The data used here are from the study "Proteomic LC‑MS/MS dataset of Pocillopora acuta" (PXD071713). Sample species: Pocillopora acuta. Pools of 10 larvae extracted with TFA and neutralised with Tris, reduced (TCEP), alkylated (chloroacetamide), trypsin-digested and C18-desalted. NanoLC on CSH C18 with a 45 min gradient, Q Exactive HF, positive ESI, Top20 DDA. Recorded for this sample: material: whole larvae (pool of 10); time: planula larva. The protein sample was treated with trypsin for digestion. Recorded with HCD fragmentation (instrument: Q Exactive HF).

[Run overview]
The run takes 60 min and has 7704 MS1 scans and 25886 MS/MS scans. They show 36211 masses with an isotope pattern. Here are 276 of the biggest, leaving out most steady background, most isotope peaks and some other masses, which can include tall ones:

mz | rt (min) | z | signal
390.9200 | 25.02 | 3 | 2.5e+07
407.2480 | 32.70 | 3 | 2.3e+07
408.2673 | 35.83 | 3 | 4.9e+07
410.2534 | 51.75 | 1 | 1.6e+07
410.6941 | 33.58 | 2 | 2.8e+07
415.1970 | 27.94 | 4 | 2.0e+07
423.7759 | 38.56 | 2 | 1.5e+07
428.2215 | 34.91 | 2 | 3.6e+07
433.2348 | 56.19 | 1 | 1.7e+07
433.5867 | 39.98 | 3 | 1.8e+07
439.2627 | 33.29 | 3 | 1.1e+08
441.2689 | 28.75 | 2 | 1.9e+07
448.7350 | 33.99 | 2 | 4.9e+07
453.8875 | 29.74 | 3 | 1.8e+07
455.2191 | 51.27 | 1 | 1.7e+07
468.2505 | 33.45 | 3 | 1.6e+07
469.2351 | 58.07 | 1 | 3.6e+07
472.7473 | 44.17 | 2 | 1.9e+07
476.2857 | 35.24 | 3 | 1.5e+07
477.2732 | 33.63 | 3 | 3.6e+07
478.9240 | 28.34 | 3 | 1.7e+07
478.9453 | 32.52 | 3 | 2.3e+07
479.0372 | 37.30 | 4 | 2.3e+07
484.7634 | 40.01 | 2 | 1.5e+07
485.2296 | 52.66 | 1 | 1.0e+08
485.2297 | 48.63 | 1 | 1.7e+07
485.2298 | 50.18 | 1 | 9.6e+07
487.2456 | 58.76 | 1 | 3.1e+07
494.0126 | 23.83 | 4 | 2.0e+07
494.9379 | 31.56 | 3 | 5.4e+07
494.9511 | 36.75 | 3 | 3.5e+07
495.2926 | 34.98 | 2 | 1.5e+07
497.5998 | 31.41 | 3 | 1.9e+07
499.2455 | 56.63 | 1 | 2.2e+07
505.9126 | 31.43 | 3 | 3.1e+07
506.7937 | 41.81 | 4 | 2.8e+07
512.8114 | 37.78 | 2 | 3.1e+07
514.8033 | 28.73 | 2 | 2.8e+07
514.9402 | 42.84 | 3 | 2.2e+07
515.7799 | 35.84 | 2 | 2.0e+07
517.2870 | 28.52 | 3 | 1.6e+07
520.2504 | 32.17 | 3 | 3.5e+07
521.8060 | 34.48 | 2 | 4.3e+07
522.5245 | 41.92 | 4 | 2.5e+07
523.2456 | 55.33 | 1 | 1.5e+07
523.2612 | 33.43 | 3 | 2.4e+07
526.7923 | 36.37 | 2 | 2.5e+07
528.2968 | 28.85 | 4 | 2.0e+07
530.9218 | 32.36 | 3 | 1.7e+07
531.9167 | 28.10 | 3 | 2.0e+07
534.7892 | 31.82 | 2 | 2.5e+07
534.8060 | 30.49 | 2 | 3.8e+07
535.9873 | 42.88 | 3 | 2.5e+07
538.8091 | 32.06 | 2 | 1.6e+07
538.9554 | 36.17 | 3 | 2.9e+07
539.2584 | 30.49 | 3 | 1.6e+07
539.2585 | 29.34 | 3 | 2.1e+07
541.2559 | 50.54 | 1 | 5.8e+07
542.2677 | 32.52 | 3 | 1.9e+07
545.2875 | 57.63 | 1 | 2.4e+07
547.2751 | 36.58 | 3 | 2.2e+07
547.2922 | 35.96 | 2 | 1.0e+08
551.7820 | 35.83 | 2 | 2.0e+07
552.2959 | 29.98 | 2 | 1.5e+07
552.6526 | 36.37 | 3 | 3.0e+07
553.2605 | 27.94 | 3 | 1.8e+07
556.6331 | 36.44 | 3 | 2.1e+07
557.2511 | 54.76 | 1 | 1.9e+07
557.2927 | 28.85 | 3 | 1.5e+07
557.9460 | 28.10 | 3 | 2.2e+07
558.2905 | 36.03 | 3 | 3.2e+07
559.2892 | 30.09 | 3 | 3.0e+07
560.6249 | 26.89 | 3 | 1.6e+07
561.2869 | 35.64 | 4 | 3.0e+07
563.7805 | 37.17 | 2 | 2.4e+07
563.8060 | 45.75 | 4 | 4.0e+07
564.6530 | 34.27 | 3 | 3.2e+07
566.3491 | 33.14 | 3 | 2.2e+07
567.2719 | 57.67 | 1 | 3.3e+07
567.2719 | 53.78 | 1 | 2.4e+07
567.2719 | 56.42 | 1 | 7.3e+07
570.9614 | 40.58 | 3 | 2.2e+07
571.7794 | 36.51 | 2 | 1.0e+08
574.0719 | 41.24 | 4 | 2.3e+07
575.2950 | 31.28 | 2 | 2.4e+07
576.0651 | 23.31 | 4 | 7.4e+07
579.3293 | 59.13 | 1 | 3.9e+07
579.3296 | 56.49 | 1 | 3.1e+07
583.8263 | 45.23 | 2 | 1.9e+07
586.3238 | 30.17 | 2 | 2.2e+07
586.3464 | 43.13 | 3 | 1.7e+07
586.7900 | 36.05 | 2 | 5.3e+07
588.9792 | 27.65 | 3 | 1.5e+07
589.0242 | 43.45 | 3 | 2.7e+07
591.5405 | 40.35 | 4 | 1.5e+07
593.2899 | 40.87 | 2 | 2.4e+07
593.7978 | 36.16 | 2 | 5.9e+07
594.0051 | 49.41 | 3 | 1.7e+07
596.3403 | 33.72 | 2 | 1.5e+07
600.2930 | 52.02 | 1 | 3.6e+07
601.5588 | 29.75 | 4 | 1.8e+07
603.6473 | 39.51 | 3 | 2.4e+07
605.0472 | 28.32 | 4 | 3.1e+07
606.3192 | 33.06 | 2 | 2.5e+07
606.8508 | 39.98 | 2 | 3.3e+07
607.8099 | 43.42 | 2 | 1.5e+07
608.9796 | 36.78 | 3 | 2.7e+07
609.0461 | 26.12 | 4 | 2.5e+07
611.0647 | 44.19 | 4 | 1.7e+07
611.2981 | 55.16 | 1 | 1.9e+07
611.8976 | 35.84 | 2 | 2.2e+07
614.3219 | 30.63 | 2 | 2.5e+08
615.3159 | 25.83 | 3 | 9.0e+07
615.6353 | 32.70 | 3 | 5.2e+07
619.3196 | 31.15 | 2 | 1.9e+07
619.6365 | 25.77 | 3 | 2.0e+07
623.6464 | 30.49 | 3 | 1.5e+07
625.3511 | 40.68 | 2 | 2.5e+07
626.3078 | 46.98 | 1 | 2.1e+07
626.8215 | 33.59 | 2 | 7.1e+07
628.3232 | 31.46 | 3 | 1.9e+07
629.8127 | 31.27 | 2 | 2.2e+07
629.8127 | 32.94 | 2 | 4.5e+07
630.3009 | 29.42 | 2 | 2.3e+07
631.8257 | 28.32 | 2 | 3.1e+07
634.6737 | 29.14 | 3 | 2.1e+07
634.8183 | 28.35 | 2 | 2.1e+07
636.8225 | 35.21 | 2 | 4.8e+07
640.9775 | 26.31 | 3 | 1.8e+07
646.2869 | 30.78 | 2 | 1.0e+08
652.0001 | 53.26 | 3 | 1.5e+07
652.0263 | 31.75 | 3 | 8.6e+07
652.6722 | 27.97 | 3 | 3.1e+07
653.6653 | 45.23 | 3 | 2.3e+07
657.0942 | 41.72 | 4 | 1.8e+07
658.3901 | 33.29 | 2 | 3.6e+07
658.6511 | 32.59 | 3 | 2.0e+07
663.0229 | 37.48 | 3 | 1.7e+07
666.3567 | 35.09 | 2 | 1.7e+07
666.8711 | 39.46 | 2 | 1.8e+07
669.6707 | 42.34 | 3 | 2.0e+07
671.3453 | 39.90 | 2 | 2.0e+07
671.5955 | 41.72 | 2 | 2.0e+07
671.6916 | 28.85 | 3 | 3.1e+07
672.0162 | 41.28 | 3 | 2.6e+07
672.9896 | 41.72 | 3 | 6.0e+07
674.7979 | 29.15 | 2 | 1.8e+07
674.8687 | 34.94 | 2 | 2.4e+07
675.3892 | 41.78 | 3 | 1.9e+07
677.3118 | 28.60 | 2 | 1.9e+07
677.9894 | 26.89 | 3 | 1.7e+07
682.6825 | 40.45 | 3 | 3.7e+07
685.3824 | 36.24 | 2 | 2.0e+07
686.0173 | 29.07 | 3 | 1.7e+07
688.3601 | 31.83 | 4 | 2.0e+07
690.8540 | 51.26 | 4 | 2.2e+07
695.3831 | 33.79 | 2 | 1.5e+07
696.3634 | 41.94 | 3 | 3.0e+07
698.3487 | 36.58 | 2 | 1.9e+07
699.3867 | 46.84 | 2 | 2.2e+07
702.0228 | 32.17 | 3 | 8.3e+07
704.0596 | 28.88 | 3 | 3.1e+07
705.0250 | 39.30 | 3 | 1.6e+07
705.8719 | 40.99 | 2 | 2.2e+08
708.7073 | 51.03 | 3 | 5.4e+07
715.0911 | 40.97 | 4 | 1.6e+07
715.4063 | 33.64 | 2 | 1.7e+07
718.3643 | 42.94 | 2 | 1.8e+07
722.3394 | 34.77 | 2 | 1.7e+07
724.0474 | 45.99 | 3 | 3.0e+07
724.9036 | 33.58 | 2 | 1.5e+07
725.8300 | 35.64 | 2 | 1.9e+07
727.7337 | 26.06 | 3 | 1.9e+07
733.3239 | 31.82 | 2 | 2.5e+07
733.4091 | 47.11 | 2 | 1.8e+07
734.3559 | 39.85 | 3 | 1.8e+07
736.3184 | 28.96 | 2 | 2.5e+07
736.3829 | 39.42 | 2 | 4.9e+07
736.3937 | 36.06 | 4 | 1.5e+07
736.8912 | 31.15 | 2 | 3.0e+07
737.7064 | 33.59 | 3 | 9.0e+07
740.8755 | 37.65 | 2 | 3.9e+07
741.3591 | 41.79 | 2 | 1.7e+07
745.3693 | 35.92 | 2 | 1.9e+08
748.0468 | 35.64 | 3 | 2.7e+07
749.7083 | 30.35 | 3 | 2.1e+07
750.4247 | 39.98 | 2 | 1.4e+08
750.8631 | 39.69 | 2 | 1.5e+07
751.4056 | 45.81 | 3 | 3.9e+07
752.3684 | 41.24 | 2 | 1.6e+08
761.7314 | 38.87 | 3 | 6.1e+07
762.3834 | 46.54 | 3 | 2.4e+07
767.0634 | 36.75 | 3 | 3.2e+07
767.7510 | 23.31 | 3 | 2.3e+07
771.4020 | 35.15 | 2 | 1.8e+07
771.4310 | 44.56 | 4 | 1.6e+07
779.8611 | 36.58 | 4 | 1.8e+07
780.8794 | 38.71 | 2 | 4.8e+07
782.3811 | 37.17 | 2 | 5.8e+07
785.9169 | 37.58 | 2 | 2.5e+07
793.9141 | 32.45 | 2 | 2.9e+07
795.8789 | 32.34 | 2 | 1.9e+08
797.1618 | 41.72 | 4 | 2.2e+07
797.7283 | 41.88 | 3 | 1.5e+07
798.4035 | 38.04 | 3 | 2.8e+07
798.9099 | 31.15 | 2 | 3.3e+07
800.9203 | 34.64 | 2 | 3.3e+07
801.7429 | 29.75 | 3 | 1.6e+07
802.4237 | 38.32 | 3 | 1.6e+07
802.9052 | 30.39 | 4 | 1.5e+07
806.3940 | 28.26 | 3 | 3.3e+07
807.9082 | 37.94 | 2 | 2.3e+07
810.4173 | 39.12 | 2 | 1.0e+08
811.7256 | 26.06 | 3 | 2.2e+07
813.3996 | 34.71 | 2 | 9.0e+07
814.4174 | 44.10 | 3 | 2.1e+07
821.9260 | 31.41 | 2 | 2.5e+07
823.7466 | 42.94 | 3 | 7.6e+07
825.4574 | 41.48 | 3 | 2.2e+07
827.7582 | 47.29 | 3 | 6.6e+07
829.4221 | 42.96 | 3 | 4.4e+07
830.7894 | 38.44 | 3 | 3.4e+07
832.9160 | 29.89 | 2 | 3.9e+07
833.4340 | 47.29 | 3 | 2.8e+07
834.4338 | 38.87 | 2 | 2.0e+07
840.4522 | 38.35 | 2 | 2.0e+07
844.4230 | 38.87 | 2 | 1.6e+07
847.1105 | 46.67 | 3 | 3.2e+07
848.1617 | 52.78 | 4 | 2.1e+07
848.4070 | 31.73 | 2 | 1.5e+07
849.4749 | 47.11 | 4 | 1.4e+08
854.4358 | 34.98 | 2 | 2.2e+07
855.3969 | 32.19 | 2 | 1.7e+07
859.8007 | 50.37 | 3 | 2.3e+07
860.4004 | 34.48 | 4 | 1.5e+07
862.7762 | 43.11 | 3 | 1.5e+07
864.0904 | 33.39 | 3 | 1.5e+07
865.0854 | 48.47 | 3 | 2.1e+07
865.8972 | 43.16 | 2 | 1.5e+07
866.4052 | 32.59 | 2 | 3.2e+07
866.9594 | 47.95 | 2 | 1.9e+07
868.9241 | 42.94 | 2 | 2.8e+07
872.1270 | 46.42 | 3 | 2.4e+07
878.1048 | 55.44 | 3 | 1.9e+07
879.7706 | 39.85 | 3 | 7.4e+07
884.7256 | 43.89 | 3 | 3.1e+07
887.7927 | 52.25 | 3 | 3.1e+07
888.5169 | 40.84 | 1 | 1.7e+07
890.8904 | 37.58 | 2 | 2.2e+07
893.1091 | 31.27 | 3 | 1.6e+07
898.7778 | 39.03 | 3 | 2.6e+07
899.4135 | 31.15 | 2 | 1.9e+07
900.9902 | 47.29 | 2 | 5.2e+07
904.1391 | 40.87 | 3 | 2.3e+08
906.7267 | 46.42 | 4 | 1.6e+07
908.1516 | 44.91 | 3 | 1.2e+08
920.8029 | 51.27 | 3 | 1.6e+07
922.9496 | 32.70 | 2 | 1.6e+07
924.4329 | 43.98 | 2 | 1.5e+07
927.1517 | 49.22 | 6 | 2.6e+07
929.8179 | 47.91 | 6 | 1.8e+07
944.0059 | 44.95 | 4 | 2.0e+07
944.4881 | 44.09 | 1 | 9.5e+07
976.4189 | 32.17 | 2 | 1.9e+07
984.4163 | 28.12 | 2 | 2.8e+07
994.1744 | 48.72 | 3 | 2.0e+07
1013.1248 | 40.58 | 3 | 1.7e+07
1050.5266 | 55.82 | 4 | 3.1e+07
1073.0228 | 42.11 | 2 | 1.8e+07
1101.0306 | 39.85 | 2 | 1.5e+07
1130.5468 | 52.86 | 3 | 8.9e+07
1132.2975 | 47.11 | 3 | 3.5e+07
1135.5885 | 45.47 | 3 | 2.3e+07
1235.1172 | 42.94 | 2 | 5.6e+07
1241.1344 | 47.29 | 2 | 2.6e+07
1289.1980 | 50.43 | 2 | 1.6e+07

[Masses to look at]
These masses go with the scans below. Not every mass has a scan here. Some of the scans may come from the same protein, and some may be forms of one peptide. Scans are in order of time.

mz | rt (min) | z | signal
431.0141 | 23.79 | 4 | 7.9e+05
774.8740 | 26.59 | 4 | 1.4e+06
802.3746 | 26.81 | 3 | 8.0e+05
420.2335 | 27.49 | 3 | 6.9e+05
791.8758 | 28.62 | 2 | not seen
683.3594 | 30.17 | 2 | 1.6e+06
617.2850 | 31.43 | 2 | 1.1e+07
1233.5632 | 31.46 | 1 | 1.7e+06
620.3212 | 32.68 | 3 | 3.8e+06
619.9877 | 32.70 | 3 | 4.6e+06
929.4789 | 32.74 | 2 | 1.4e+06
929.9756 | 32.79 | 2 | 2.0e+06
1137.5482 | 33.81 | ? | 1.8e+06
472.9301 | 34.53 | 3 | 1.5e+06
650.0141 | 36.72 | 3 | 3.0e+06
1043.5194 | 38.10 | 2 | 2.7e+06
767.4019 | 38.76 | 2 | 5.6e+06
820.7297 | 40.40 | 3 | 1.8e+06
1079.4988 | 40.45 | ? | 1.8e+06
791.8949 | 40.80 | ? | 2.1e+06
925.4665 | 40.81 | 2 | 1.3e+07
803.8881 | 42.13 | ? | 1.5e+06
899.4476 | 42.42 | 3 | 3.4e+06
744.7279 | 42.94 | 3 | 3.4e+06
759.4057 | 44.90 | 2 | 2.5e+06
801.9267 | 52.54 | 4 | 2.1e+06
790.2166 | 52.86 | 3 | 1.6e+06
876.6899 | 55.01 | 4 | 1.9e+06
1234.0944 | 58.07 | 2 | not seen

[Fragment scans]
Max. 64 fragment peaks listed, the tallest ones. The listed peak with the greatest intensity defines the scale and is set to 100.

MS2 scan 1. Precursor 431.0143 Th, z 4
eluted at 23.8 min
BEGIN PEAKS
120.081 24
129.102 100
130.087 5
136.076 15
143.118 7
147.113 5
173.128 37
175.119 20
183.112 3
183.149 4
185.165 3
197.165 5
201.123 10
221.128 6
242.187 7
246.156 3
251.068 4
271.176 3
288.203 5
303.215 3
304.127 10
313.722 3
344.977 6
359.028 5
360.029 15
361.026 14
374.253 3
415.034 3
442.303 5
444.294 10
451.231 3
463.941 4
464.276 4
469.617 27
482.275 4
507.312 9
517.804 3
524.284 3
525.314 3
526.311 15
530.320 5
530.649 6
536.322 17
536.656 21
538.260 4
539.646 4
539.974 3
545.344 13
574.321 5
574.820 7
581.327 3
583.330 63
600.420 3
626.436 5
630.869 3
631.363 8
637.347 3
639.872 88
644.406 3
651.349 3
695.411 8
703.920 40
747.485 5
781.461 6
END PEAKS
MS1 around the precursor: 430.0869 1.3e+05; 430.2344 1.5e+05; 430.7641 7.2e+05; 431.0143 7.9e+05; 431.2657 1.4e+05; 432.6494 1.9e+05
Best match: LSLKINGGRHVTGVLR picked at isotope +1
ID confidence: near certain
From: Small nuclear ribonucleoprotein G (pdam_00012487, A0A3M6TKN2, Pocillopora damicornis)
Labelled peaks: a2 at 173.128; y1 at 175.119; b2-H2O at 183.112; b2 at 201.123; internal LK at 242.187; y2-NH3 at 271.176; y2 at 288.203; b4 at 442.303; y4 at 444.294; y13³⁺ at 469.617; y14³⁺ at 507.312; y10²⁺ at 526.311; y15³⁺ at 536.322; y15³⁺ iso1 at 536.656; y5 at 545.344; y11-H2O²⁺ at 574.321; y11-NH3²⁺ at 574.820; y11²⁺ at 583.330; y12-H2O²⁺ at 630.869; y12-NH3²⁺ at 631.363; y12²⁺ at 639.872; y6 at 644.406; y13-NH3²⁺ at 695.411; y13²⁺ at 703.920; y7 at 781.461

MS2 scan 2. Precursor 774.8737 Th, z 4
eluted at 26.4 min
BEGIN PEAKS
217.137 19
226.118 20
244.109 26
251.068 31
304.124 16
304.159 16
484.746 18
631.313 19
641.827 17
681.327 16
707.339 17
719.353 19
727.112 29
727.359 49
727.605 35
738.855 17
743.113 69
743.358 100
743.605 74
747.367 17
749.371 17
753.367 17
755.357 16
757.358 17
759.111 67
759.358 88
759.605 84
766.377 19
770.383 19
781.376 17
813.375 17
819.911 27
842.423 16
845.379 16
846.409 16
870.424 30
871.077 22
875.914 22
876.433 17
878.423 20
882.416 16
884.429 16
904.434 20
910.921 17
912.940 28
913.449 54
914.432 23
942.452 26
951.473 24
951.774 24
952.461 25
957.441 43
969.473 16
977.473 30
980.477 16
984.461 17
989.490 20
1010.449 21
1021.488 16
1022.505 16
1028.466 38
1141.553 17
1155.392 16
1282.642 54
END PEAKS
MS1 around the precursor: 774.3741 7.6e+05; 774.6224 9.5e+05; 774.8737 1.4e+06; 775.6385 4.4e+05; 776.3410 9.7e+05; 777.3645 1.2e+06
Best match: GWVNGHEFTIEGEGNGKPYEGKQTANFK picked at isotope +2
ID confidence: very likely
From: Green fluorescent protein (pdam_00020479, A0A3M6TPN5, Pocillopora damicornis)
Labelled peaks: b2 at 244.109; y11²⁺ at 641.827; y15²⁺ at 819.911; y16-NH3²⁺ at 875.914; y16²⁺ at 884.429; y17-NH3²⁺ at 904.434; y17²⁺ at 912.940; y17²⁺ iso1 at 913.449; y18²⁺ at 977.473; b9-H2O at 1010.449; b9 at 1028.466; b10 at 1141.553; y11 at 1282.642

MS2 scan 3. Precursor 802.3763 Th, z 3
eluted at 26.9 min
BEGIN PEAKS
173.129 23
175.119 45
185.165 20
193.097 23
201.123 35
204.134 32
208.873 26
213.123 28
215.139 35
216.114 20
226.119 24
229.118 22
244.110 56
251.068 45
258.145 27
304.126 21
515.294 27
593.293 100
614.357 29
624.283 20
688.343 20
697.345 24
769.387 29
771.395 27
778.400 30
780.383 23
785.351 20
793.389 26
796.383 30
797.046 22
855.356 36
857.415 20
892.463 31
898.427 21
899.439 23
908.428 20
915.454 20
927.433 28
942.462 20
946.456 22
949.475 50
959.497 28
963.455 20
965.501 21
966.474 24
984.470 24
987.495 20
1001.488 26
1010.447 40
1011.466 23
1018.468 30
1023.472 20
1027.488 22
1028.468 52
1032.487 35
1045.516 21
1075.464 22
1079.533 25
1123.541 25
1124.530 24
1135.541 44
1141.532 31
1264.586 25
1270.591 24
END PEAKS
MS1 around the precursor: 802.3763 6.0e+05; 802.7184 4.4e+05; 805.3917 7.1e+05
Best match: GWVNGHEFTIEGEGNGKPYEGK
ID confidence: very likely
From: Green fluorescent protein (pdam_00020479, A0A3M6TPN5, Pocillopora damicornis)
Labelled peaks: y2 at 204.134; a2 at 216.114; b2 at 244.110; y5 at 593.293; y12-NH3²⁺ at 624.283; y7 at 778.400; parent-H2O³⁺ at 796.383; y8 at 892.463; y17²⁺ at 946.456; y9 at 949.475; b9-H2O at 1010.447; y19-NH3²⁺ at 1023.472; b9 at 1028.468; b10-H2O at 1123.541; b10-NH3 at 1124.530; y11 at 1135.541; b10 at 1141.532; y12 at 1264.586; b11 at 1270.591

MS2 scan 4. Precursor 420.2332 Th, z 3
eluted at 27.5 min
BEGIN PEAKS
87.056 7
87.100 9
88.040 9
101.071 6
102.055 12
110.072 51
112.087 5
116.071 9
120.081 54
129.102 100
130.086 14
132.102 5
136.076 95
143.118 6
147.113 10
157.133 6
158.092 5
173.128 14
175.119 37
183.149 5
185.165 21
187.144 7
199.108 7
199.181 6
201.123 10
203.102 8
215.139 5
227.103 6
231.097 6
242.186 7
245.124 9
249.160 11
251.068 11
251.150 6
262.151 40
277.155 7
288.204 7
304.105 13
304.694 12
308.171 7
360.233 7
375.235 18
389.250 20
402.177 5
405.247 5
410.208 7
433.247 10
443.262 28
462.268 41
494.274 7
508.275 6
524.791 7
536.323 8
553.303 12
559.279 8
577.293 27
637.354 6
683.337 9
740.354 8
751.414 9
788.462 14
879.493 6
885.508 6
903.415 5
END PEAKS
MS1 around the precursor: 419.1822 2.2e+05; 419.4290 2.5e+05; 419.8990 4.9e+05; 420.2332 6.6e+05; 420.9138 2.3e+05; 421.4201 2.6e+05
Best match: IKLYYDSLSR picked at isotope +1
ID confidence: near certain
From: Rab GDP dissociation inhibitor (pdam_00016543, A0A3M6TFN9, Pocillopora damicornis)
Labelled peaks: D immonium at 88.040; R-NH3 immonium at 112.087; Y immonium at 136.076; y1-NH3 at 158.092; y1 at 175.119; b2 at 242.186; y2-NH3 at 245.124; y2 at 262.151; y3 at 375.235; internal KLY at 405.247; y4 at 462.268; y5-H2O at 559.279; y5 at 577.293; y6 at 740.354; y7 at 903.415

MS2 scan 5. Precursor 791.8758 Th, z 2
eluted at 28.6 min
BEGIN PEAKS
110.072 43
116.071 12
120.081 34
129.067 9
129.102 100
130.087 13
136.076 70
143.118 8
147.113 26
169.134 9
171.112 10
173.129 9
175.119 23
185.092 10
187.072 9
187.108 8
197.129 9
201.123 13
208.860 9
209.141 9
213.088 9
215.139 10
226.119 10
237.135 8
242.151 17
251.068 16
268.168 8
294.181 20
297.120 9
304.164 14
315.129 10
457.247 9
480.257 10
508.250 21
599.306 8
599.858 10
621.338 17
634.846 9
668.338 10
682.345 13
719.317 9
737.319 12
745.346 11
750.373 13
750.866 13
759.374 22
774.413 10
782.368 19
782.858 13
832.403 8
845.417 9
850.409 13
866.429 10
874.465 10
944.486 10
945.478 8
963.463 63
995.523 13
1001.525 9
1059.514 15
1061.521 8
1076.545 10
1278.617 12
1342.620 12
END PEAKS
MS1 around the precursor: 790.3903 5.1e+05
Best match: EGQAHDVIM[+15.9949]QYFK picked at isotope +1
ID confidence: near certain
From: 40S ribosomal protein S12 (pdam_00000256, A0A3M6UJ77, Pocillopora damicornis)
Labelled peaks: H immonium at 110.072; F immonium at 120.081; y1-H2O at 129.102; y1-NH3 at 130.087; Y immonium at 136.076; y1 at 147.113; b2 at 187.072; y2 at 294.181; b3-H2O at 297.120; b3 at 315.129; y3 at 457.247; y5-CH4SO at 668.338; b7-H2O at 719.317; b7 at 737.319; parent-CH4SO²⁺ at 759.374; parent-H2O²⁺ at 782.368; parent-NH3²⁺ at 782.858; b8-H2O at 832.403; y6 at 845.417; b8 at 850.409; y7 at 944.486; y8-CH4SO at 995.523; y8 at 1059.514

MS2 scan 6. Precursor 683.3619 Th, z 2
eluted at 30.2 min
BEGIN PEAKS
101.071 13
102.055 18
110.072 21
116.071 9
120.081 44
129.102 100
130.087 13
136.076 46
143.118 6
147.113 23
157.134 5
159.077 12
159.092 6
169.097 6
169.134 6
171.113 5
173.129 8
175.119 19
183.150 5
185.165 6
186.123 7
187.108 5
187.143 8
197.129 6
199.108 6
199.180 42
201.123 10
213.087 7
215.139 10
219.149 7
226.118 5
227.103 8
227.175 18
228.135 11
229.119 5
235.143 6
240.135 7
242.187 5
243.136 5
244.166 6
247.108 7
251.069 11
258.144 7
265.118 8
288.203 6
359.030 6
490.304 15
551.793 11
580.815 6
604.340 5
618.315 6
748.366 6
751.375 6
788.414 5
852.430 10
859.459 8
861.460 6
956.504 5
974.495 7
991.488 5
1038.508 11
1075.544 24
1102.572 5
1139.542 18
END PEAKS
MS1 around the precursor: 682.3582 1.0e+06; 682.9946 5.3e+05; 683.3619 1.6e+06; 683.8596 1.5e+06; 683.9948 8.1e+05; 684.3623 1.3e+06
Best match: ILTGETM[+15.9949]NPFVK
ID confidence: very likely
From: alanine transaminase (pdam_00017675, A0A3M6THP0, Pocillopora damicornis)
Labelled peaks: E immonium at 102.055; F immonium at 120.081; y1-H2O at 129.102; y1-NH3 at 130.087; y1 at 147.113; a2 at 199.180; b2 at 227.175; y4 at 490.304; y5 at 604.340; y6 at 751.375; y7 at 852.430; y9-CH4SO at 974.495; y10-CH4SO at 1075.544; y10 at 1139.542

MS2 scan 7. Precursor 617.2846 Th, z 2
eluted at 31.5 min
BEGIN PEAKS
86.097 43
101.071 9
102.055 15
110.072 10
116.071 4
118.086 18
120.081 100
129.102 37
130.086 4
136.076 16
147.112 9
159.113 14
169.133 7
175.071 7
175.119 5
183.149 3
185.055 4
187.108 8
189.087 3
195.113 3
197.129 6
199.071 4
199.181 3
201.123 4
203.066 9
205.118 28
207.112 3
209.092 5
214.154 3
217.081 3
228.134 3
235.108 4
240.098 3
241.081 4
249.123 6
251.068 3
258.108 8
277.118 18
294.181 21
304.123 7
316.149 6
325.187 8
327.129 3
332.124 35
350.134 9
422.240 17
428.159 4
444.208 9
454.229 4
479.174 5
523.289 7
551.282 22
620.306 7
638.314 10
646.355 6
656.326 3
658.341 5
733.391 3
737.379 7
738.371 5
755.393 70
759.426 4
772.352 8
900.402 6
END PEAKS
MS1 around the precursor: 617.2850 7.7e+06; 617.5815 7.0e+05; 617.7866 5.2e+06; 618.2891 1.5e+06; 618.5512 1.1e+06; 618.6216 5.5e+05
Best match: DSFEPPVQESV
ID confidence: near certain
From: Small ribosomal subunit protein eS1 (pdam_00008711, A0A3M6TFZ6, Pocillopora damicornis)
Labelled peaks: Q immonium at 101.071; E immonium at 102.055; y1 at 118.086; F immonium at 120.081; internal PV-CO at 169.133; a2 at 175.071; b2-H2O at 185.055; y2-H2O at 187.108; internal ES-CO at 189.087; internal PP at 195.113; internal PV at 197.129; internal ES-H2O at 199.071; b2 at 203.066; y2 at 205.118; internal SF-CO at 207.112; internal ES at 217.081; internal VQ at 228.134; internal SF at 235.108; internal QE-H2O at 240.098; internal FE-CO at 249.123; internal QE at 258.108; internal FE at 277.118; internal PPV at 294.181; y3-H2O at 316.149; internal PVQ at 325.187; b3-H2O at 332.124; b3 at 350.134; internal PPVQ at 422.240; y4-H2O at 444.208; internal PVQE at 454.229; b4 at 479.174; internal PPVQE at 551.282; internal PPVQES at 638.314; y6 at 658.341; y7-H2O at 737.379; y7-NH3 at 738.371; y7 at 755.393; b7 at 772.352; b8 at 900.402

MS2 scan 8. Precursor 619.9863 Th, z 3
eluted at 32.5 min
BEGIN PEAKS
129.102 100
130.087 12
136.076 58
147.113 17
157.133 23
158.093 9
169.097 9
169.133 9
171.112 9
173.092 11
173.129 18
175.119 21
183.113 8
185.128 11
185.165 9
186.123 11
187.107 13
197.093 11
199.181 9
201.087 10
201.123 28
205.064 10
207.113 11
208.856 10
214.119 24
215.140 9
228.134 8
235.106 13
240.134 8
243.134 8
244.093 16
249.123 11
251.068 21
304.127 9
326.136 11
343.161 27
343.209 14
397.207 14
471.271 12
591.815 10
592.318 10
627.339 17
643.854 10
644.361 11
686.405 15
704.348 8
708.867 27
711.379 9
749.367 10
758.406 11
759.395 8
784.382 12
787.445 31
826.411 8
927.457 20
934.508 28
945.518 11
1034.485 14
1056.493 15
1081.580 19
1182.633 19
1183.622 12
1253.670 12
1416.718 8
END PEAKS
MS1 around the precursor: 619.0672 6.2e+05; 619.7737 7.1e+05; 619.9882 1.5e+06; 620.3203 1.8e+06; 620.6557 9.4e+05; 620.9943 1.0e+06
Best match: VNEVYATFFTSKQPAR
ID confidence: near certain
From: Uncharacterized protein (PMEA_00003681, A0AAU9WDB1, Pocillopora meandrina)
Labelled peaks: Y immonium at 136.076; y1-NH3 at 158.093; internal PA at 169.097; internal AT at 173.092; y1 at 175.119; a2 at 186.123; b2-NH3 at 197.093; internal YA-CO at 207.113; b2 at 214.119; internal YA at 235.106; internal NE at 244.093; internal TF at 249.123; b3-NH3 at 326.136; b3 at 343.161; y3 at 343.209; y4 at 471.271; y10²⁺ at 591.815; y10²⁺ iso1 at 592.318; y11²⁺ at 627.339; y6 at 686.405; y12²⁺ at 708.867; b13-H2O²⁺ at 749.367; y13²⁺ at 758.406; y7 at 787.445; y8 at 934.508; y9 at 1081.580; y10 at 1182.633; y11 at 1253.670; y12 at 1416.718

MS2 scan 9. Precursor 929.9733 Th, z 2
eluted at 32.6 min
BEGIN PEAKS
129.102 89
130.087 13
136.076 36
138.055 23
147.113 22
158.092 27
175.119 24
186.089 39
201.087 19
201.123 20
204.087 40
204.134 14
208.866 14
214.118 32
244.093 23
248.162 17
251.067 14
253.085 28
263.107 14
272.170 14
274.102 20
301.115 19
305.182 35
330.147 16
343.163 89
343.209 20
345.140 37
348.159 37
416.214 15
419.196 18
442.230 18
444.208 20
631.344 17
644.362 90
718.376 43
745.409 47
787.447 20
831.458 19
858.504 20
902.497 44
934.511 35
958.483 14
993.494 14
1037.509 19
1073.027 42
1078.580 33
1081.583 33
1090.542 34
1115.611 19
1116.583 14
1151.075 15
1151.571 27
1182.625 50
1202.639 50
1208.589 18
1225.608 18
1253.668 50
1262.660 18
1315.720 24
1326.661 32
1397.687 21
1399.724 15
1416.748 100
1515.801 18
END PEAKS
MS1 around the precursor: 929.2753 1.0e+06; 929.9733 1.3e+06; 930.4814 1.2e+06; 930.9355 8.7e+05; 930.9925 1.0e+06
Best match: VNEVYATFFTSKQPAR picked at isotope +1
ID confidence: near certain
From: Uncharacterized protein (PMEA_00003681, A0AAU9WDB1, Pocillopora meandrina)
Labelled peaks: Y immonium at 136.076; y1-NH3 at 158.092; y1 at 175.119; b2 at 214.118; b3 at 343.163; y3 at 343.209; b4 at 442.230; y7 at 787.447; y8 at 934.511; y9 at 1081.583; y10 at 1182.625; y11 at 1253.668; y12 at 1416.748; y13 at 1515.801

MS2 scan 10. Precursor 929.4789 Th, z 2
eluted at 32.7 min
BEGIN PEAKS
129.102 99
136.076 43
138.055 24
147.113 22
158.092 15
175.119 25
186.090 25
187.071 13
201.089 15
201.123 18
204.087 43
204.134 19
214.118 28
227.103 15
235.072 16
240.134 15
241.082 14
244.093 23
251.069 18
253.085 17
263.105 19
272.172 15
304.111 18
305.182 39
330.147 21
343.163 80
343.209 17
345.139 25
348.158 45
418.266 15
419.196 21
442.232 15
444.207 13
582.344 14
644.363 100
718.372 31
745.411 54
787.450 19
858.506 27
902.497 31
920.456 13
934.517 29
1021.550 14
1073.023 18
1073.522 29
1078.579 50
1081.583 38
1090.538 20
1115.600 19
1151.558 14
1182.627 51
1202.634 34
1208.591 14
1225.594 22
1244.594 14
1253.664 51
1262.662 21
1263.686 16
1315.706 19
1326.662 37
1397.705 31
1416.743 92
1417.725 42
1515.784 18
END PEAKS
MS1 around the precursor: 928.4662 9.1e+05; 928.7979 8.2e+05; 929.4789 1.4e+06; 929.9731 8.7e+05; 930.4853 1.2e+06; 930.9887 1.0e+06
Same neutral mass as scan 8, in a different charge state and at about the same time. The peaks in common include that scan's y1, y3, y7, y8, y9, y10, y11 and y12.
Best match: VNEVYATFFTSKQPAR
ID confidence: near certain
From: Uncharacterized protein (PMEA_00003681, A0AAU9WDB1, Pocillopora meandrina)
Labelled peaks: Y immonium at 136.076; y1-NH3 at 158.092; y1 at 175.119; b2 at 214.118; b3 at 343.163; y3 at 343.209; b4 at 442.232; y5-NH3 at 582.344; y7 at 787.450; y8 at 934.517; y9 at 1081.583; y10 at 1182.627; y11 at 1253.664; y12 at 1416.743; y13 at 1515.784

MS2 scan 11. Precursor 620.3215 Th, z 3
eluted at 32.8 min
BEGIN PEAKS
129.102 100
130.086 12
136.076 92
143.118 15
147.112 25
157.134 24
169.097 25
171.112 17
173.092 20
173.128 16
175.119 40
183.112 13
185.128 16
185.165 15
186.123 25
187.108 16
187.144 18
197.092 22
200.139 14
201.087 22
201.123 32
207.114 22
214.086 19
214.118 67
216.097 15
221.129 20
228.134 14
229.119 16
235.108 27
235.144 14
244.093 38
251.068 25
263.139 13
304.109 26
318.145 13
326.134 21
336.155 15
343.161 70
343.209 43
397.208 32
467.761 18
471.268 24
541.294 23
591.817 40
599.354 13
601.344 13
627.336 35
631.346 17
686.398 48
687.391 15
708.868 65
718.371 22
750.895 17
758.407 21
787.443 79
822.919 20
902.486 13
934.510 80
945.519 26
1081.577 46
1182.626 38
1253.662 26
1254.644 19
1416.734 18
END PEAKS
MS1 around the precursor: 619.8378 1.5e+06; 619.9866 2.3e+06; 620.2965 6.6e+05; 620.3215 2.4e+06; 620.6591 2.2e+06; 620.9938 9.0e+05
Best match: VNEVYATFFTSKQPAR picked at isotope +1
ID confidence: near certain
From: Uncharacterized protein (PMEA_00003681, A0AAU9WDB1, Pocillopora meandrina)
Labelled peaks: Y immonium at 136.076; internal PA at 169.097; internal AT at 173.092; y1 at 175.119; a2 at 186.123; b2-NH3 at 197.092; internal EV-CO at 201.123; internal YA-CO at 207.114; b2 at 214.118; internal NE-CO at 216.097; internal EV at 229.119; internal YA at 235.108; internal VY-CO at 235.144; internal NE at 244.093; internal VY at 263.139; internal YAT-H2O at 318.145; b3-NH3 at 326.134; internal YAT at 336.155; b3 at 343.161; y3 at 343.209; y8²⁺ at 467.761; y4 at 471.268; y9²⁺ at 541.294; y10²⁺ at 591.817; y11²⁺ at 627.336; y6 at 686.398; y12²⁺ at 708.868; y13²⁺ at 758.407; y7 at 787.443; y14²⁺ at 822.919; y8 at 934.510; y9 at 1081.577; y10 at 1182.626; y11 at 1253.662; y12 at 1416.734

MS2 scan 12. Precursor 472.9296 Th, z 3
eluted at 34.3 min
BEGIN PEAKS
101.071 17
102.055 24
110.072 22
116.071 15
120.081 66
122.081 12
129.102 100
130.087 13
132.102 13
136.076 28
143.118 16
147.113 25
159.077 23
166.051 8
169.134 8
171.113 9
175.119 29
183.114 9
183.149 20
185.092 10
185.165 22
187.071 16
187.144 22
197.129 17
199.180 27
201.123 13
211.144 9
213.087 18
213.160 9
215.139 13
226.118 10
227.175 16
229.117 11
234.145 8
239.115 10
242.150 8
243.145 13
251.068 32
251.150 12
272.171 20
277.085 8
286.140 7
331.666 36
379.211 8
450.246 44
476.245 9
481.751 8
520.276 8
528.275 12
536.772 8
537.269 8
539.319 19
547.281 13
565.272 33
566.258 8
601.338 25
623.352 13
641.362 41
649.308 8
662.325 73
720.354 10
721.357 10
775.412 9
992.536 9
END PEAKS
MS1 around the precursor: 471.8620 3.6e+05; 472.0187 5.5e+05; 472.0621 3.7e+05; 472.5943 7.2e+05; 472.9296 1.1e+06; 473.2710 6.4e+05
Best match: DAVNKLIPDAFGR picked at isotope +1
ID confidence: near certain
From: Small ribosomal subunit protein eS1 (pdam_00008711, A0A3M6TFZ6, Pocillopora damicornis)
Labelled peaks: F immonium at 120.081; a2 at 159.077; y1 at 175.119; b2 at 187.071; b3 at 286.140; y6²⁺ at 331.666; y3 at 379.211; y4 at 450.246; b5 at 528.275; y5 at 565.272; b6-H2O at 623.352; b6 at 641.362; y6 at 662.325; y7 at 775.412

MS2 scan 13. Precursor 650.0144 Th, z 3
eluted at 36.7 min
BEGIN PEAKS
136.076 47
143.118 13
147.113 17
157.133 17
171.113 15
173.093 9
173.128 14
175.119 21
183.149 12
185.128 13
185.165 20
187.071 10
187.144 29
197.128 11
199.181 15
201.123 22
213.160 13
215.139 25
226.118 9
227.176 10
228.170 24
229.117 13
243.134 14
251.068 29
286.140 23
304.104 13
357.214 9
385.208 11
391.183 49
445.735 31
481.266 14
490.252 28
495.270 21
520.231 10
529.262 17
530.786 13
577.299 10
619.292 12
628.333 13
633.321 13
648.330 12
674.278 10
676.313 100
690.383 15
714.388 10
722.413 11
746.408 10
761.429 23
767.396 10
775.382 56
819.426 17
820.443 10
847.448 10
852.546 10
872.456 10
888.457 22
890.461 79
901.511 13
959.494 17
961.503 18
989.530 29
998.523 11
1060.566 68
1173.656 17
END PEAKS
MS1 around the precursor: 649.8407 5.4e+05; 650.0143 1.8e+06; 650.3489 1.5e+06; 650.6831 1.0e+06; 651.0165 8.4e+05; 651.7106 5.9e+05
Best match: YGKVEIEAVAIVGEVKDE
ID confidence: near certain
From: Uncharacterized protein (PMEA_00003681, A0AAU9WDB1, Pocillopora meandrina)
Labelled peaks: Y immonium at 136.076; internal AV-CO at 143.118; internal AI-CO at 157.133; internal AV at 171.113; internal AI at 185.128; internal IV-CO at 185.165; internal GE at 187.071; internal VE-CO at 201.123; internal IV at 213.160; internal EI-CO at 215.139; internal KV at 228.170; internal VE at 229.117; internal EI at 243.134; internal VGE at 286.140; internal KVE at 357.214; internal VGEV at 385.208; y3 at 391.183; b8²⁺ at 445.735; y4 at 490.252; b9²⁺ at 495.270; b10²⁺ at 530.786; b5 at 577.299; y5 at 619.292; y6 at 676.313; b6 at 690.383; y7 at 775.382; b7 at 819.426; b8-H2O at 872.456; y8 at 888.457; b8 at 890.461; y9 at 959.494; b9 at 989.530; b10 at 1060.566; b11 at 1173.656

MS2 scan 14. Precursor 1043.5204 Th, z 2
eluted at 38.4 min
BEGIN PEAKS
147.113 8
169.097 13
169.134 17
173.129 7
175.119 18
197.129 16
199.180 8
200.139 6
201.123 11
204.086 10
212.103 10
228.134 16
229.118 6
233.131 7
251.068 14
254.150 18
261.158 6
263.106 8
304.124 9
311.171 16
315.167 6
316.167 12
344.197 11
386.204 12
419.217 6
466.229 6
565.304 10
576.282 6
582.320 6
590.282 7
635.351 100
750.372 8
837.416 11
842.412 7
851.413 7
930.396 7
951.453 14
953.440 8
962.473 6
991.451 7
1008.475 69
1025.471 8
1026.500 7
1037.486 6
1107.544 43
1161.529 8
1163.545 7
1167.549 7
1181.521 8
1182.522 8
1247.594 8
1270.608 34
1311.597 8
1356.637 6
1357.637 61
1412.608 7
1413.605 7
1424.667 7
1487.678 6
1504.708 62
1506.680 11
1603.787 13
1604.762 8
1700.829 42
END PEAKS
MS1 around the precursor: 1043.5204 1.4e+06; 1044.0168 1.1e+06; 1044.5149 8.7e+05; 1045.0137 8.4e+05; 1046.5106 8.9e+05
Best match: ASINPVFSYVGNSDPTYVR
ID confidence: near certain
From: Uncharacterized protein (pdam_00001849, A0A3M6TP32, Pocillopora damicornis)
Labelled peaks: internal PV-CO at 169.134; internal SI-CO at 173.129; y1 at 175.119; internal PV at 197.129; internal IN-CO at 200.139; internal SI at 201.123; internal NP at 212.103; internal IN at 228.134; b3-H2O at 254.150; internal NPV at 311.171; internal SIN at 315.167; internal PVF at 344.197; b4 at 386.204; b5-NH3 at 466.229; b6-NH3 at 565.304; b6 at 582.320; y5 at 635.351; y6 at 750.372; y7 at 837.416; y15-NH3²⁺ at 842.412; y8 at 951.453; y9-NH3 at 991.451; y9 at 1008.475; y10 at 1107.544; y11 at 1270.608; y12 at 1357.637; y13-NH3 at 1487.678; y13 at 1504.708; y14 at 1603.787; y15 at 1700.829

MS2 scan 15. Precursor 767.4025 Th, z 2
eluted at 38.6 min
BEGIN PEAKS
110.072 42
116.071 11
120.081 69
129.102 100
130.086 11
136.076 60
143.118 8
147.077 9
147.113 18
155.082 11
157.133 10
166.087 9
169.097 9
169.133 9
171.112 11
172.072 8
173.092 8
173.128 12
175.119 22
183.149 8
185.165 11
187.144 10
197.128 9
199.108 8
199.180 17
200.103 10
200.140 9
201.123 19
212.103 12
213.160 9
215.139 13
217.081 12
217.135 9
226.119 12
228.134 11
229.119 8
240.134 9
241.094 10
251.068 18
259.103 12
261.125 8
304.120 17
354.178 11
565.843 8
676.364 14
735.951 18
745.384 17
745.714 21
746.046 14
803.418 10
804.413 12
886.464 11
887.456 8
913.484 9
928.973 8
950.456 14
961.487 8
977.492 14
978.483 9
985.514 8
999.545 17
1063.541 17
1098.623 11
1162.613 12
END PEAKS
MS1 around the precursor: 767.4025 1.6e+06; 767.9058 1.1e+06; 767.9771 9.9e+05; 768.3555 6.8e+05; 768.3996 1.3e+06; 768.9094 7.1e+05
Best match: GNSIVIM[+15.9949]EALDRIS
ID confidence: very likely
From: Small nuclear ribonucleoprotein G (pdam_00012487, A0A3M6TKN2, Pocillopora damicornis)
Labelled peaks: b2 at 172.072; y2-H2O at 201.123; b3-H2O at 241.094; b3 at 259.103; b4-H2O at 354.178; y7 at 803.418; y8-CH4SO at 886.464; y8 at 950.456; y9-CH4SO at 999.545; y9 at 1063.541; y10 at 1162.613

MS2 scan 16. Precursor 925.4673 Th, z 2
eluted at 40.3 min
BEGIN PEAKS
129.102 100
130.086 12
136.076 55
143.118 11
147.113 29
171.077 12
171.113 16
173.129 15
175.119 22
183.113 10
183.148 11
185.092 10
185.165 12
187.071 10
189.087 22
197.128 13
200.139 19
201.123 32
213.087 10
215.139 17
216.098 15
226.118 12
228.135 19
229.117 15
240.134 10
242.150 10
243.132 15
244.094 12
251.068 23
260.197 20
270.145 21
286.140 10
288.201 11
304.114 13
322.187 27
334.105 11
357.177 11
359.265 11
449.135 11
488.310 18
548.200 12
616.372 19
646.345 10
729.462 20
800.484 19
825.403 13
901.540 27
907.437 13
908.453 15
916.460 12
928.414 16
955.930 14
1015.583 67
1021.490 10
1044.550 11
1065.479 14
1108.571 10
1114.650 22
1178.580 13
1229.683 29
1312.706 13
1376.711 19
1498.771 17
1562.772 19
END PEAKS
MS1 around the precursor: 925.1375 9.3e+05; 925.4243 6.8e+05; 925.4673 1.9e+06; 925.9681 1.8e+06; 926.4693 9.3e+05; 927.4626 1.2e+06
Best match: TSVGEM[+15.9949]DVNTALQEVLK
ID confidence: near certain
From: 40S ribosomal protein S12 (pdam_00000256, A0A3M6UJ77, Pocillopora damicornis)
Labelled peaks: y1-H2O at 129.102; y1-NH3 at 130.086; y1 at 147.113; b2-H2O at 171.077; b2 at 189.087; y2 at 260.197; b3-H2O at 270.145; internal VGE at 286.140; internal GEM[+15.9949] at 334.105; internal QEV at 357.177; y3 at 359.265; internal GEM[+15.9949]D at 449.135; y4 at 488.310; y5 at 616.372; y6 at 729.462; y7 at 800.484; y8 at 901.540; parent-H2O²⁺ at 916.460; y9 at 1015.583; y10 at 1114.650; y11 at 1229.683; y12-CH4SO at 1312.706; y12 at 1376.711; y14-CH4SO at 1498.771; y14 at 1562.772

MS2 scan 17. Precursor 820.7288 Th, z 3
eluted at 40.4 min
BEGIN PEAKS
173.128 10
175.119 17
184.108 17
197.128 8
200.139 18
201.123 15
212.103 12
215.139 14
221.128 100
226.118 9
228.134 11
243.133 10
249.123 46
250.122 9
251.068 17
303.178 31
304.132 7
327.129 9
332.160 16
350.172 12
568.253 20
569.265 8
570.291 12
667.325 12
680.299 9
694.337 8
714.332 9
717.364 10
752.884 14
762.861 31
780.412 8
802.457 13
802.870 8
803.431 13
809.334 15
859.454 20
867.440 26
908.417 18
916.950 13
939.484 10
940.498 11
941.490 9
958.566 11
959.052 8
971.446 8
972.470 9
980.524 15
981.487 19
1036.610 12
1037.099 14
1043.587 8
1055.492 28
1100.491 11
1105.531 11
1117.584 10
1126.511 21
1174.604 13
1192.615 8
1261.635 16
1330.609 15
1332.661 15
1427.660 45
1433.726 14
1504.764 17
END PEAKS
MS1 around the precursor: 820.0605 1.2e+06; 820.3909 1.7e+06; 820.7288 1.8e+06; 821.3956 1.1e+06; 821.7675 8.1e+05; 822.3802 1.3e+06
Best match: TFTFEDGGVATASGHISLVGNCFK picked at isotope +2
ID confidence: very likely
From: Green fluorescent protein (pdam_00020479, A0A3M6TPN5, Pocillopora damicornis)
Labelled peaks: internal IS-CO at 173.128; internal IS at 201.123; a2 at 221.128; internal GVA at 228.134; b2 at 249.123; b3-H2O at 332.160; b3 at 350.172; y5 at 568.253; y6 at 667.325; y14²⁺ at 717.364; y15²⁺ at 752.884; y7 at 780.412; y8 at 867.440; y19²⁺ at 916.950; y20-H2O²⁺ at 972.470; y9 at 980.524; y20²⁺ at 981.487; y22²⁺ at 1105.531; y10 at 1117.584; b11 at 1126.511; y11 at 1174.604; y12 at 1261.635; y13 at 1332.661; y14 at 1433.726; y15 at 1504.764

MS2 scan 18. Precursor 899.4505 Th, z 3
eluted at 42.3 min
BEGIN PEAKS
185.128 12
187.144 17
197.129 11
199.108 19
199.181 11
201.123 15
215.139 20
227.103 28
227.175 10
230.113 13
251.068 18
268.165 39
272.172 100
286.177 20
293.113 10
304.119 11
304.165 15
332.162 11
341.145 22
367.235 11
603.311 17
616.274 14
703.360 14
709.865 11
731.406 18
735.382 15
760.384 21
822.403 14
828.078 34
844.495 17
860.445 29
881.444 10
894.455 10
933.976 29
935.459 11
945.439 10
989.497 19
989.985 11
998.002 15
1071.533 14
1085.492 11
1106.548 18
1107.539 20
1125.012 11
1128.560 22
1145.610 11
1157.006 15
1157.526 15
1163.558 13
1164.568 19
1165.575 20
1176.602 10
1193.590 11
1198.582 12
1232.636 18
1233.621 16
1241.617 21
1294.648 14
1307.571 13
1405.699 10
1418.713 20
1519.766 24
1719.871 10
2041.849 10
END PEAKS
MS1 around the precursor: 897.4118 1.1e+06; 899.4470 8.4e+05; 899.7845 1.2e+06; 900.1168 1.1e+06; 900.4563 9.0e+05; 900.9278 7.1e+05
Best match: LTPENFQFSITGESSDVLKEAVER
ID confidence: near certain
From: Beta-hexosaminidase (pdam_00003171, A0A3M6UAZ8, Pocillopora damicornis)
Labelled peaks: a2 at 187.144; b2-H2O at 197.129; b2 at 215.139; y2 at 304.165; internal PEN at 341.145; y5 at 603.311; internal PENFQ at 616.274; y13²⁺ at 709.865; y6 at 731.406; y14²⁺ at 760.384; y22³⁺ at 828.078; y7 at 844.495; y16²⁺ at 860.445; y17²⁺ at 933.976; y18-NH3²⁺ at 989.497; y18²⁺ at 998.002; y19²⁺ at 1071.533; y20²⁺ at 1128.560; y10 at 1145.610; y11 at 1232.636; y22²⁺ at 1241.617; y13 at 1418.713; y14 at 1519.766; y16 at 1719.871

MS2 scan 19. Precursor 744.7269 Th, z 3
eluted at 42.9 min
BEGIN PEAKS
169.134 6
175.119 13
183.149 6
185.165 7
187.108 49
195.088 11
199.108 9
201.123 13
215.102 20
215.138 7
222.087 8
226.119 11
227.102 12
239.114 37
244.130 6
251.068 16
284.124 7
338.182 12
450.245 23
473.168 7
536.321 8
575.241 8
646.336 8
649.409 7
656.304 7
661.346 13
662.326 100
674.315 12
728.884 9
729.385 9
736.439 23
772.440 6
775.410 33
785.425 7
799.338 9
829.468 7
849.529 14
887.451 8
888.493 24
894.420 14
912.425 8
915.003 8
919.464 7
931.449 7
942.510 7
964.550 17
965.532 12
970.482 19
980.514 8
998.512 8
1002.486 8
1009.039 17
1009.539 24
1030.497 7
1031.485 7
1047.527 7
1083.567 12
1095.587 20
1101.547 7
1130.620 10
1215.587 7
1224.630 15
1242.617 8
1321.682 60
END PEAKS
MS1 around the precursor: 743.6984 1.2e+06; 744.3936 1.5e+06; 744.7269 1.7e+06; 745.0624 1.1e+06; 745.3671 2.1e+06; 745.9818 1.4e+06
Best match: DVSTGDLKDAVNKLIPDAFGR picked at isotope +1
ID confidence: near certain
From: Small ribosomal subunit protein eS1 (pdam_00008711, A0A3M6TFZ6, Pocillopora damicornis)
Labelled peaks: y1 at 175.119; a2 at 187.108; b2 at 215.102; internal KD at 244.130; b3-H2O at 284.124; y4 at 450.245; b6 at 575.241; y6 at 662.326; b14²⁺ at 728.884; b14²⁺ iso1 at 729.385; y14²⁺ at 772.440; y7 at 775.410; b15²⁺ at 785.425; y8 at 888.493; y17²⁺ at 915.003; b9 at 931.449; y18²⁺ at 965.532; b10 at 1002.486; y19²⁺ at 1009.039; y19²⁺ iso1 at 1009.539; b11 at 1101.547; y10 at 1130.620; b12 at 1215.587

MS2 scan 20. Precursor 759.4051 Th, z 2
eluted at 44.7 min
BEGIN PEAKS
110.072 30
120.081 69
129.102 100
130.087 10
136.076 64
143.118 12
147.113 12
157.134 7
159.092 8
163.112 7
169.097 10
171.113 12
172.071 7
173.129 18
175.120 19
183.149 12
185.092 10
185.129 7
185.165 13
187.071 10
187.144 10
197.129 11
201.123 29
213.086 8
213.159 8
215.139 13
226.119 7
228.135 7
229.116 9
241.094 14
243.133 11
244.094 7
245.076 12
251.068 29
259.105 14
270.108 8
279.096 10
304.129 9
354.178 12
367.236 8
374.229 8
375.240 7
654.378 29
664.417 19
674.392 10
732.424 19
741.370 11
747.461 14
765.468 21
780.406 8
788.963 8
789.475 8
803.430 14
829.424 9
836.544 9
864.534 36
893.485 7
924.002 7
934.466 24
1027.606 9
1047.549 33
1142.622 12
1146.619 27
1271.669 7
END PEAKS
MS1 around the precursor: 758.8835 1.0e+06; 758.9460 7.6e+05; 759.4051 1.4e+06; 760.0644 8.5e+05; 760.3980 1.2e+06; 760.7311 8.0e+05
Relative to scan 15, the neutral mass is about 15.99 Da lighter. The peaks in common include scan 15's b2, b3 and y7. Shifted by that mass: that scan's y8 to 934.466, y9 to 1047.549, y10 to 1146.619.
Best match: GNSIVIMEALDRIS
ID confidence: near certain
From: Small nuclear ribonucleoprotein G (pdam_00012487, A0A3M6TKN2, Pocillopora damicornis)
Labelled peaks: b2 at 172.071; y2-H2O at 201.123; b3-H2O at 241.094; b3 at 259.105; b4-H2O at 354.178; y3 at 375.240; y6 at 674.392; y7 at 803.430; y8 at 934.466; y9 at 1047.549; y10 at 1146.619

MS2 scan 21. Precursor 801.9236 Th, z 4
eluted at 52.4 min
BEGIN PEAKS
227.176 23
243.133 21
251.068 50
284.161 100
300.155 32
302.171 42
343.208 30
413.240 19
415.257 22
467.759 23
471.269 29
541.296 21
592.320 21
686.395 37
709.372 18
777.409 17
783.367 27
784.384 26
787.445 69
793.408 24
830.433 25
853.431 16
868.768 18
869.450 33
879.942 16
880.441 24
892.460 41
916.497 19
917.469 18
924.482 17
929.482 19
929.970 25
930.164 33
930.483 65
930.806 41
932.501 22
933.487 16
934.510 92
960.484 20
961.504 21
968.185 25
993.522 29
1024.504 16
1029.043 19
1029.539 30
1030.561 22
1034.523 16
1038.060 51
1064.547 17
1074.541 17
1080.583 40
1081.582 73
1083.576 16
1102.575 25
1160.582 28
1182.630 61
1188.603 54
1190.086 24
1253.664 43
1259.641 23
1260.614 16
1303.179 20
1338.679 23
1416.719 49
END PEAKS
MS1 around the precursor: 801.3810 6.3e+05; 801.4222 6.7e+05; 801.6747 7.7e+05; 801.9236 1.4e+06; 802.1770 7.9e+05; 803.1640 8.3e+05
Best match: TTVLLADIGDFAKVNEVYATFFTSKQPAR picked at isotope +2
ID confidence: very likely
From: Uncharacterized protein (PMEA_00003681, A0AAU9WDB1, Pocillopora meandrina)
Labelled peaks: internal LL at 227.176; b3-H2O at 284.161; internal LAD at 300.155; b3 at 302.171; y3 at 343.208; internal LLAD at 413.240; b4 at 415.257; y8²⁺ at 467.759; y4 at 471.269; y9²⁺ at 541.296; y6 at 686.395; y7 at 787.445; y22³⁺ at 830.433; y23³⁺ at 868.768; y15²⁺ at 879.942; y15²⁺ iso1 at 880.441; y24³⁺ at 892.460; y8-H2O at 916.497; y8-NH3 at 917.469; y16²⁺ at 929.482; y25³⁺ at 930.164; y8 at 934.510; y17²⁺ at 993.522; y18²⁺ at 1029.043; y18²⁺ iso1 at 1029.539; y9-NH3 at 1064.547; y9 at 1081.582; y19²⁺ at 1102.575; y10 at 1182.630; y21²⁺ at 1188.603; y11 at 1253.664; y12 at 1416.719

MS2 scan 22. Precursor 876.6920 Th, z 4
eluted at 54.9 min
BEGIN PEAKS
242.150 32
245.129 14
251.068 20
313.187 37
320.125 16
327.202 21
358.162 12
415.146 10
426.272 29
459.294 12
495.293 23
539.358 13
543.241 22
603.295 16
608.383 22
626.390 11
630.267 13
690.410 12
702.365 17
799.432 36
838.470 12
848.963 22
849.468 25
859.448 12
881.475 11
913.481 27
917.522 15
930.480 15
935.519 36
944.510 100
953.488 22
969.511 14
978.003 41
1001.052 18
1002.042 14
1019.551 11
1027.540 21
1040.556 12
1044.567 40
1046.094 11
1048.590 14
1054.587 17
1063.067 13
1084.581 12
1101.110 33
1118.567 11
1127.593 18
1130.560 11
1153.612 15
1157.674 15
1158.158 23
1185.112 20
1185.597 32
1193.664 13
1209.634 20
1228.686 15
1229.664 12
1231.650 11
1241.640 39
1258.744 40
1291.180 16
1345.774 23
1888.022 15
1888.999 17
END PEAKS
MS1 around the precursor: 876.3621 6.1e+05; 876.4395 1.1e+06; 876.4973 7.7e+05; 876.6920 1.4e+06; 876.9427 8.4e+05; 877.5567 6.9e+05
Best match: GFDPFMNLVLDEAVEEVSAQEKHNIGM[+15.9949]VVIR picked at isotope +1
ID confidence: very likely
From: Small nuclear ribonucleoprotein G (pdam_00012487, A0A3M6TKN2, Pocillopora damicornis)
Labelled peaks: b3 at 320.125; internal NLV at 327.202; internal LDE at 358.162; internal PFMNL at 603.295; y6 at 690.410; internal PFMNLV at 702.365; y14²⁺ at 799.432; y15²⁺ at 848.963; y15²⁺ iso1 at 849.468; y16²⁺ at 913.481; y8 at 917.522; y17²⁺ at 978.003; y18²⁺ at 1027.540; y9 at 1054.587; y19²⁺ at 1063.067; y20-H2O²⁺ at 1118.567; y20²⁺ at 1127.593; y21²⁺ at 1185.112; y22-CH4SO²⁺ at 1209.634; y22²⁺ at 1241.640; y23²⁺ at 1291.180

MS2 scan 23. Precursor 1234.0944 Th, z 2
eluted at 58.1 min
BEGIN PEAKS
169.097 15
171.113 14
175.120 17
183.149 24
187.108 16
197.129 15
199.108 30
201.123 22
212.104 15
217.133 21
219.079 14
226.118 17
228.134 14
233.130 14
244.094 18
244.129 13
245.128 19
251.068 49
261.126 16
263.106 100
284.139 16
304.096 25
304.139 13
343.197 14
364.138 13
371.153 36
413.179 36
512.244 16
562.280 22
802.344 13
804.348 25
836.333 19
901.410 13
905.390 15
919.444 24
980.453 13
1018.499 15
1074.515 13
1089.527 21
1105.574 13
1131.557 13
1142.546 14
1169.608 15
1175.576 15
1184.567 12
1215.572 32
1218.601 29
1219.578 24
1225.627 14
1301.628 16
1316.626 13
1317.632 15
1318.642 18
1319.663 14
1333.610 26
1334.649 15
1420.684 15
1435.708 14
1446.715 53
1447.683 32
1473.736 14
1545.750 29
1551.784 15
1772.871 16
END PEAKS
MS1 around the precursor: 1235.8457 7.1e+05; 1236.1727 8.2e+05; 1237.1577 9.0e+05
Best match: GFDPFMNLVLDEAVEEVSAQEK
ID confidence: very likely
From: Small nuclear ribonucleoprotein G (pdam_00012487, A0A3M6TKN2, Pocillopora damicornis)
Labelled peaks: y5 at 562.280; y8-H2O at 901.410; b8-NH3 at 905.390; y8 at 919.444; y9 at 1018.499; y19²⁺ at 1074.515; y10 at 1089.527; y11 at 1218.601; y12 at 1333.610; y13 at 1446.715; y14 at 1545.750; y16 at 1772.871

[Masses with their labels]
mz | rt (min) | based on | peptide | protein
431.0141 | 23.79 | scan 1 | LSLKINGGRHVTGVLR picked at isotope +1 | Small nuclear ribonucleoprotein G (A0A3M6TKN2)
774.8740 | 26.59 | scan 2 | GWVNGHEFTIEGEGNGKPYEGKQTANFK picked at isotope +2 | Green fluorescent protein (A0A3M6TPN5)
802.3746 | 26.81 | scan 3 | GWVNGHEFTIEGEGNGKPYEGK | Green fluorescent protein (A0A3M6TPN5)
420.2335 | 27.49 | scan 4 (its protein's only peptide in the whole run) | IKLYYDSLSR picked at isotope +1 | Rab GDP dissociation inhibitor (A0A3M6TFN9) (rests on one peptide)
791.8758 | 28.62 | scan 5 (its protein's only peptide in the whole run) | EGQAHDVIM[+15.9949]QYFK picked at isotope +1 | 40S ribosomal protein S12 (A0A3M6UJ77) (rests on one peptide)
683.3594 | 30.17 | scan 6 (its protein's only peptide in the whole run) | ILTGETM[+15.9949]NPFVK | alanine transaminase (A0A3M6THP0) (rests on one peptide)
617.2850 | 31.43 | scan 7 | DSFEPPVQESV | Small ribosomal subunit protein eS1 (A0A3M6TFZ6)
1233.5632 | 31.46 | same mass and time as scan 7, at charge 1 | DSFEPPVQESV | Small ribosomal subunit protein eS1 (A0A3M6TFZ6)
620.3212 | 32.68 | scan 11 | VNEVYATFFTSKQPAR picked at isotope +1 | Uncharacterized protein (A0AAU9WDB1)
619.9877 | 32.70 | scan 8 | VNEVYATFFTSKQPAR | Uncharacterized protein (A0AAU9WDB1)
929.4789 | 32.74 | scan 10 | VNEVYATFFTSKQPAR | Uncharacterized protein (A0AAU9WDB1)
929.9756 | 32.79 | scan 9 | VNEVYATFFTSKQPAR picked at isotope +1 | Uncharacterized protein (A0AAU9WDB1)
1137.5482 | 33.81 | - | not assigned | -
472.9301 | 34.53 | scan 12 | DAVNKLIPDAFGR picked at isotope +1 | Small ribosomal subunit protein eS1 (A0A3M6TFZ6)
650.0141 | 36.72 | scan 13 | YGKVEIEAVAIVGEVKDE | Uncharacterized protein (A0AAU9WDB1)
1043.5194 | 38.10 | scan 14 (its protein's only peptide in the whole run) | ASINPVFSYVGNSDPTYVR | Uncharacterized protein (A0A3M6TP32) (rests on one peptide)
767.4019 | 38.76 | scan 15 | GNSIVIM[+15.9949]EALDRIS | Small nuclear ribonucleoprotein G (A0A3M6TKN2)
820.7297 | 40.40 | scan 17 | TFTFEDGGVATASGHISLVGNCFK picked at isotope +2 | Green fluorescent protein (A0A3M6TPN5)
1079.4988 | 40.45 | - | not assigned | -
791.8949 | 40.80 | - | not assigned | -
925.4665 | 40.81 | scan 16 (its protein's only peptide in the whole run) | TSVGEM[+15.9949]DVNTALQEVLK | 40S ribosomal protein S12 (A0A3M6UJ77) (rests on one peptide)
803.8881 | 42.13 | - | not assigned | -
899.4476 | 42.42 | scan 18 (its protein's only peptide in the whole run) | LTPENFQFSITGESSDVLKEAVER | Beta-hexosaminidase (A0A3M6UAZ8) (rests on one peptide)
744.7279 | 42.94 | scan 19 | DVSTGDLKDAVNKLIPDAFGR picked at isotope +1 | Small ribosomal subunit protein eS1 (A0A3M6TFZ6)
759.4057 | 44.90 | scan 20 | GNSIVIMEALDRIS | Small nuclear ribonucleoprotein G (A0A3M6TKN2)
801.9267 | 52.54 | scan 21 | TTVLLADIGDFAKVNEVYATFFTSKQPAR picked at isotope +2 | Uncharacterized protein (A0AAU9WDB1)
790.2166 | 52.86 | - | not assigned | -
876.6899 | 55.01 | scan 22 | GFDPFMNLVLDEAVEEVSAQEKHNIGM[+15.9949]VVIR picked at isotope +1 | Small nuclear ribonucleoprotein G (A0A3M6TKN2)
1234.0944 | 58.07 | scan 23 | GFDPFMNLVLDEAVEEVSAQEK | Small nuclear ribonucleoprotein G (A0A3M6TKN2)

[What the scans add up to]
- Scans 1, 15, 20, 22 and 23: 4 peptides of Small nuclear ribonucleoprotein G (pdam_00012487, A0A3M6TKN2, Pocillopora damicornis). These scans cover residues 17-77 of its 77 residues.
- Scans 2, 3 and 17: 3 peptides of Green fluorescent protein (pdam_00020479, A0A3M6TPN5, Pocillopora damicornis). These scans cover residues 20-47 and 96-119 of its 224 residues.
- Scans 5 and 16: 2 peptides of 40S ribosomal protein S12 (pdam_00000256, A0A3M6UJ77, Pocillopora damicornis). These scans cover residues 13-29 and 123-135 of its 140 residues.
- Scans 7, 12 and 19: 3 peptides of Small ribosomal subunit protein eS1 (pdam_00008711, A0A3M6TFZ6, Pocillopora damicornis). These scans cover residues 174-194 and 250-260 of its 260 residues.
- Scans 8, 9, 10, 11, 13 and 21: 3 peptides of Uncharacterized protein (PMEA_00003681, A0AAU9WDB1, Pocillopora meandrina). These scans cover residues 83-111 and 122-139 of its 139 residues.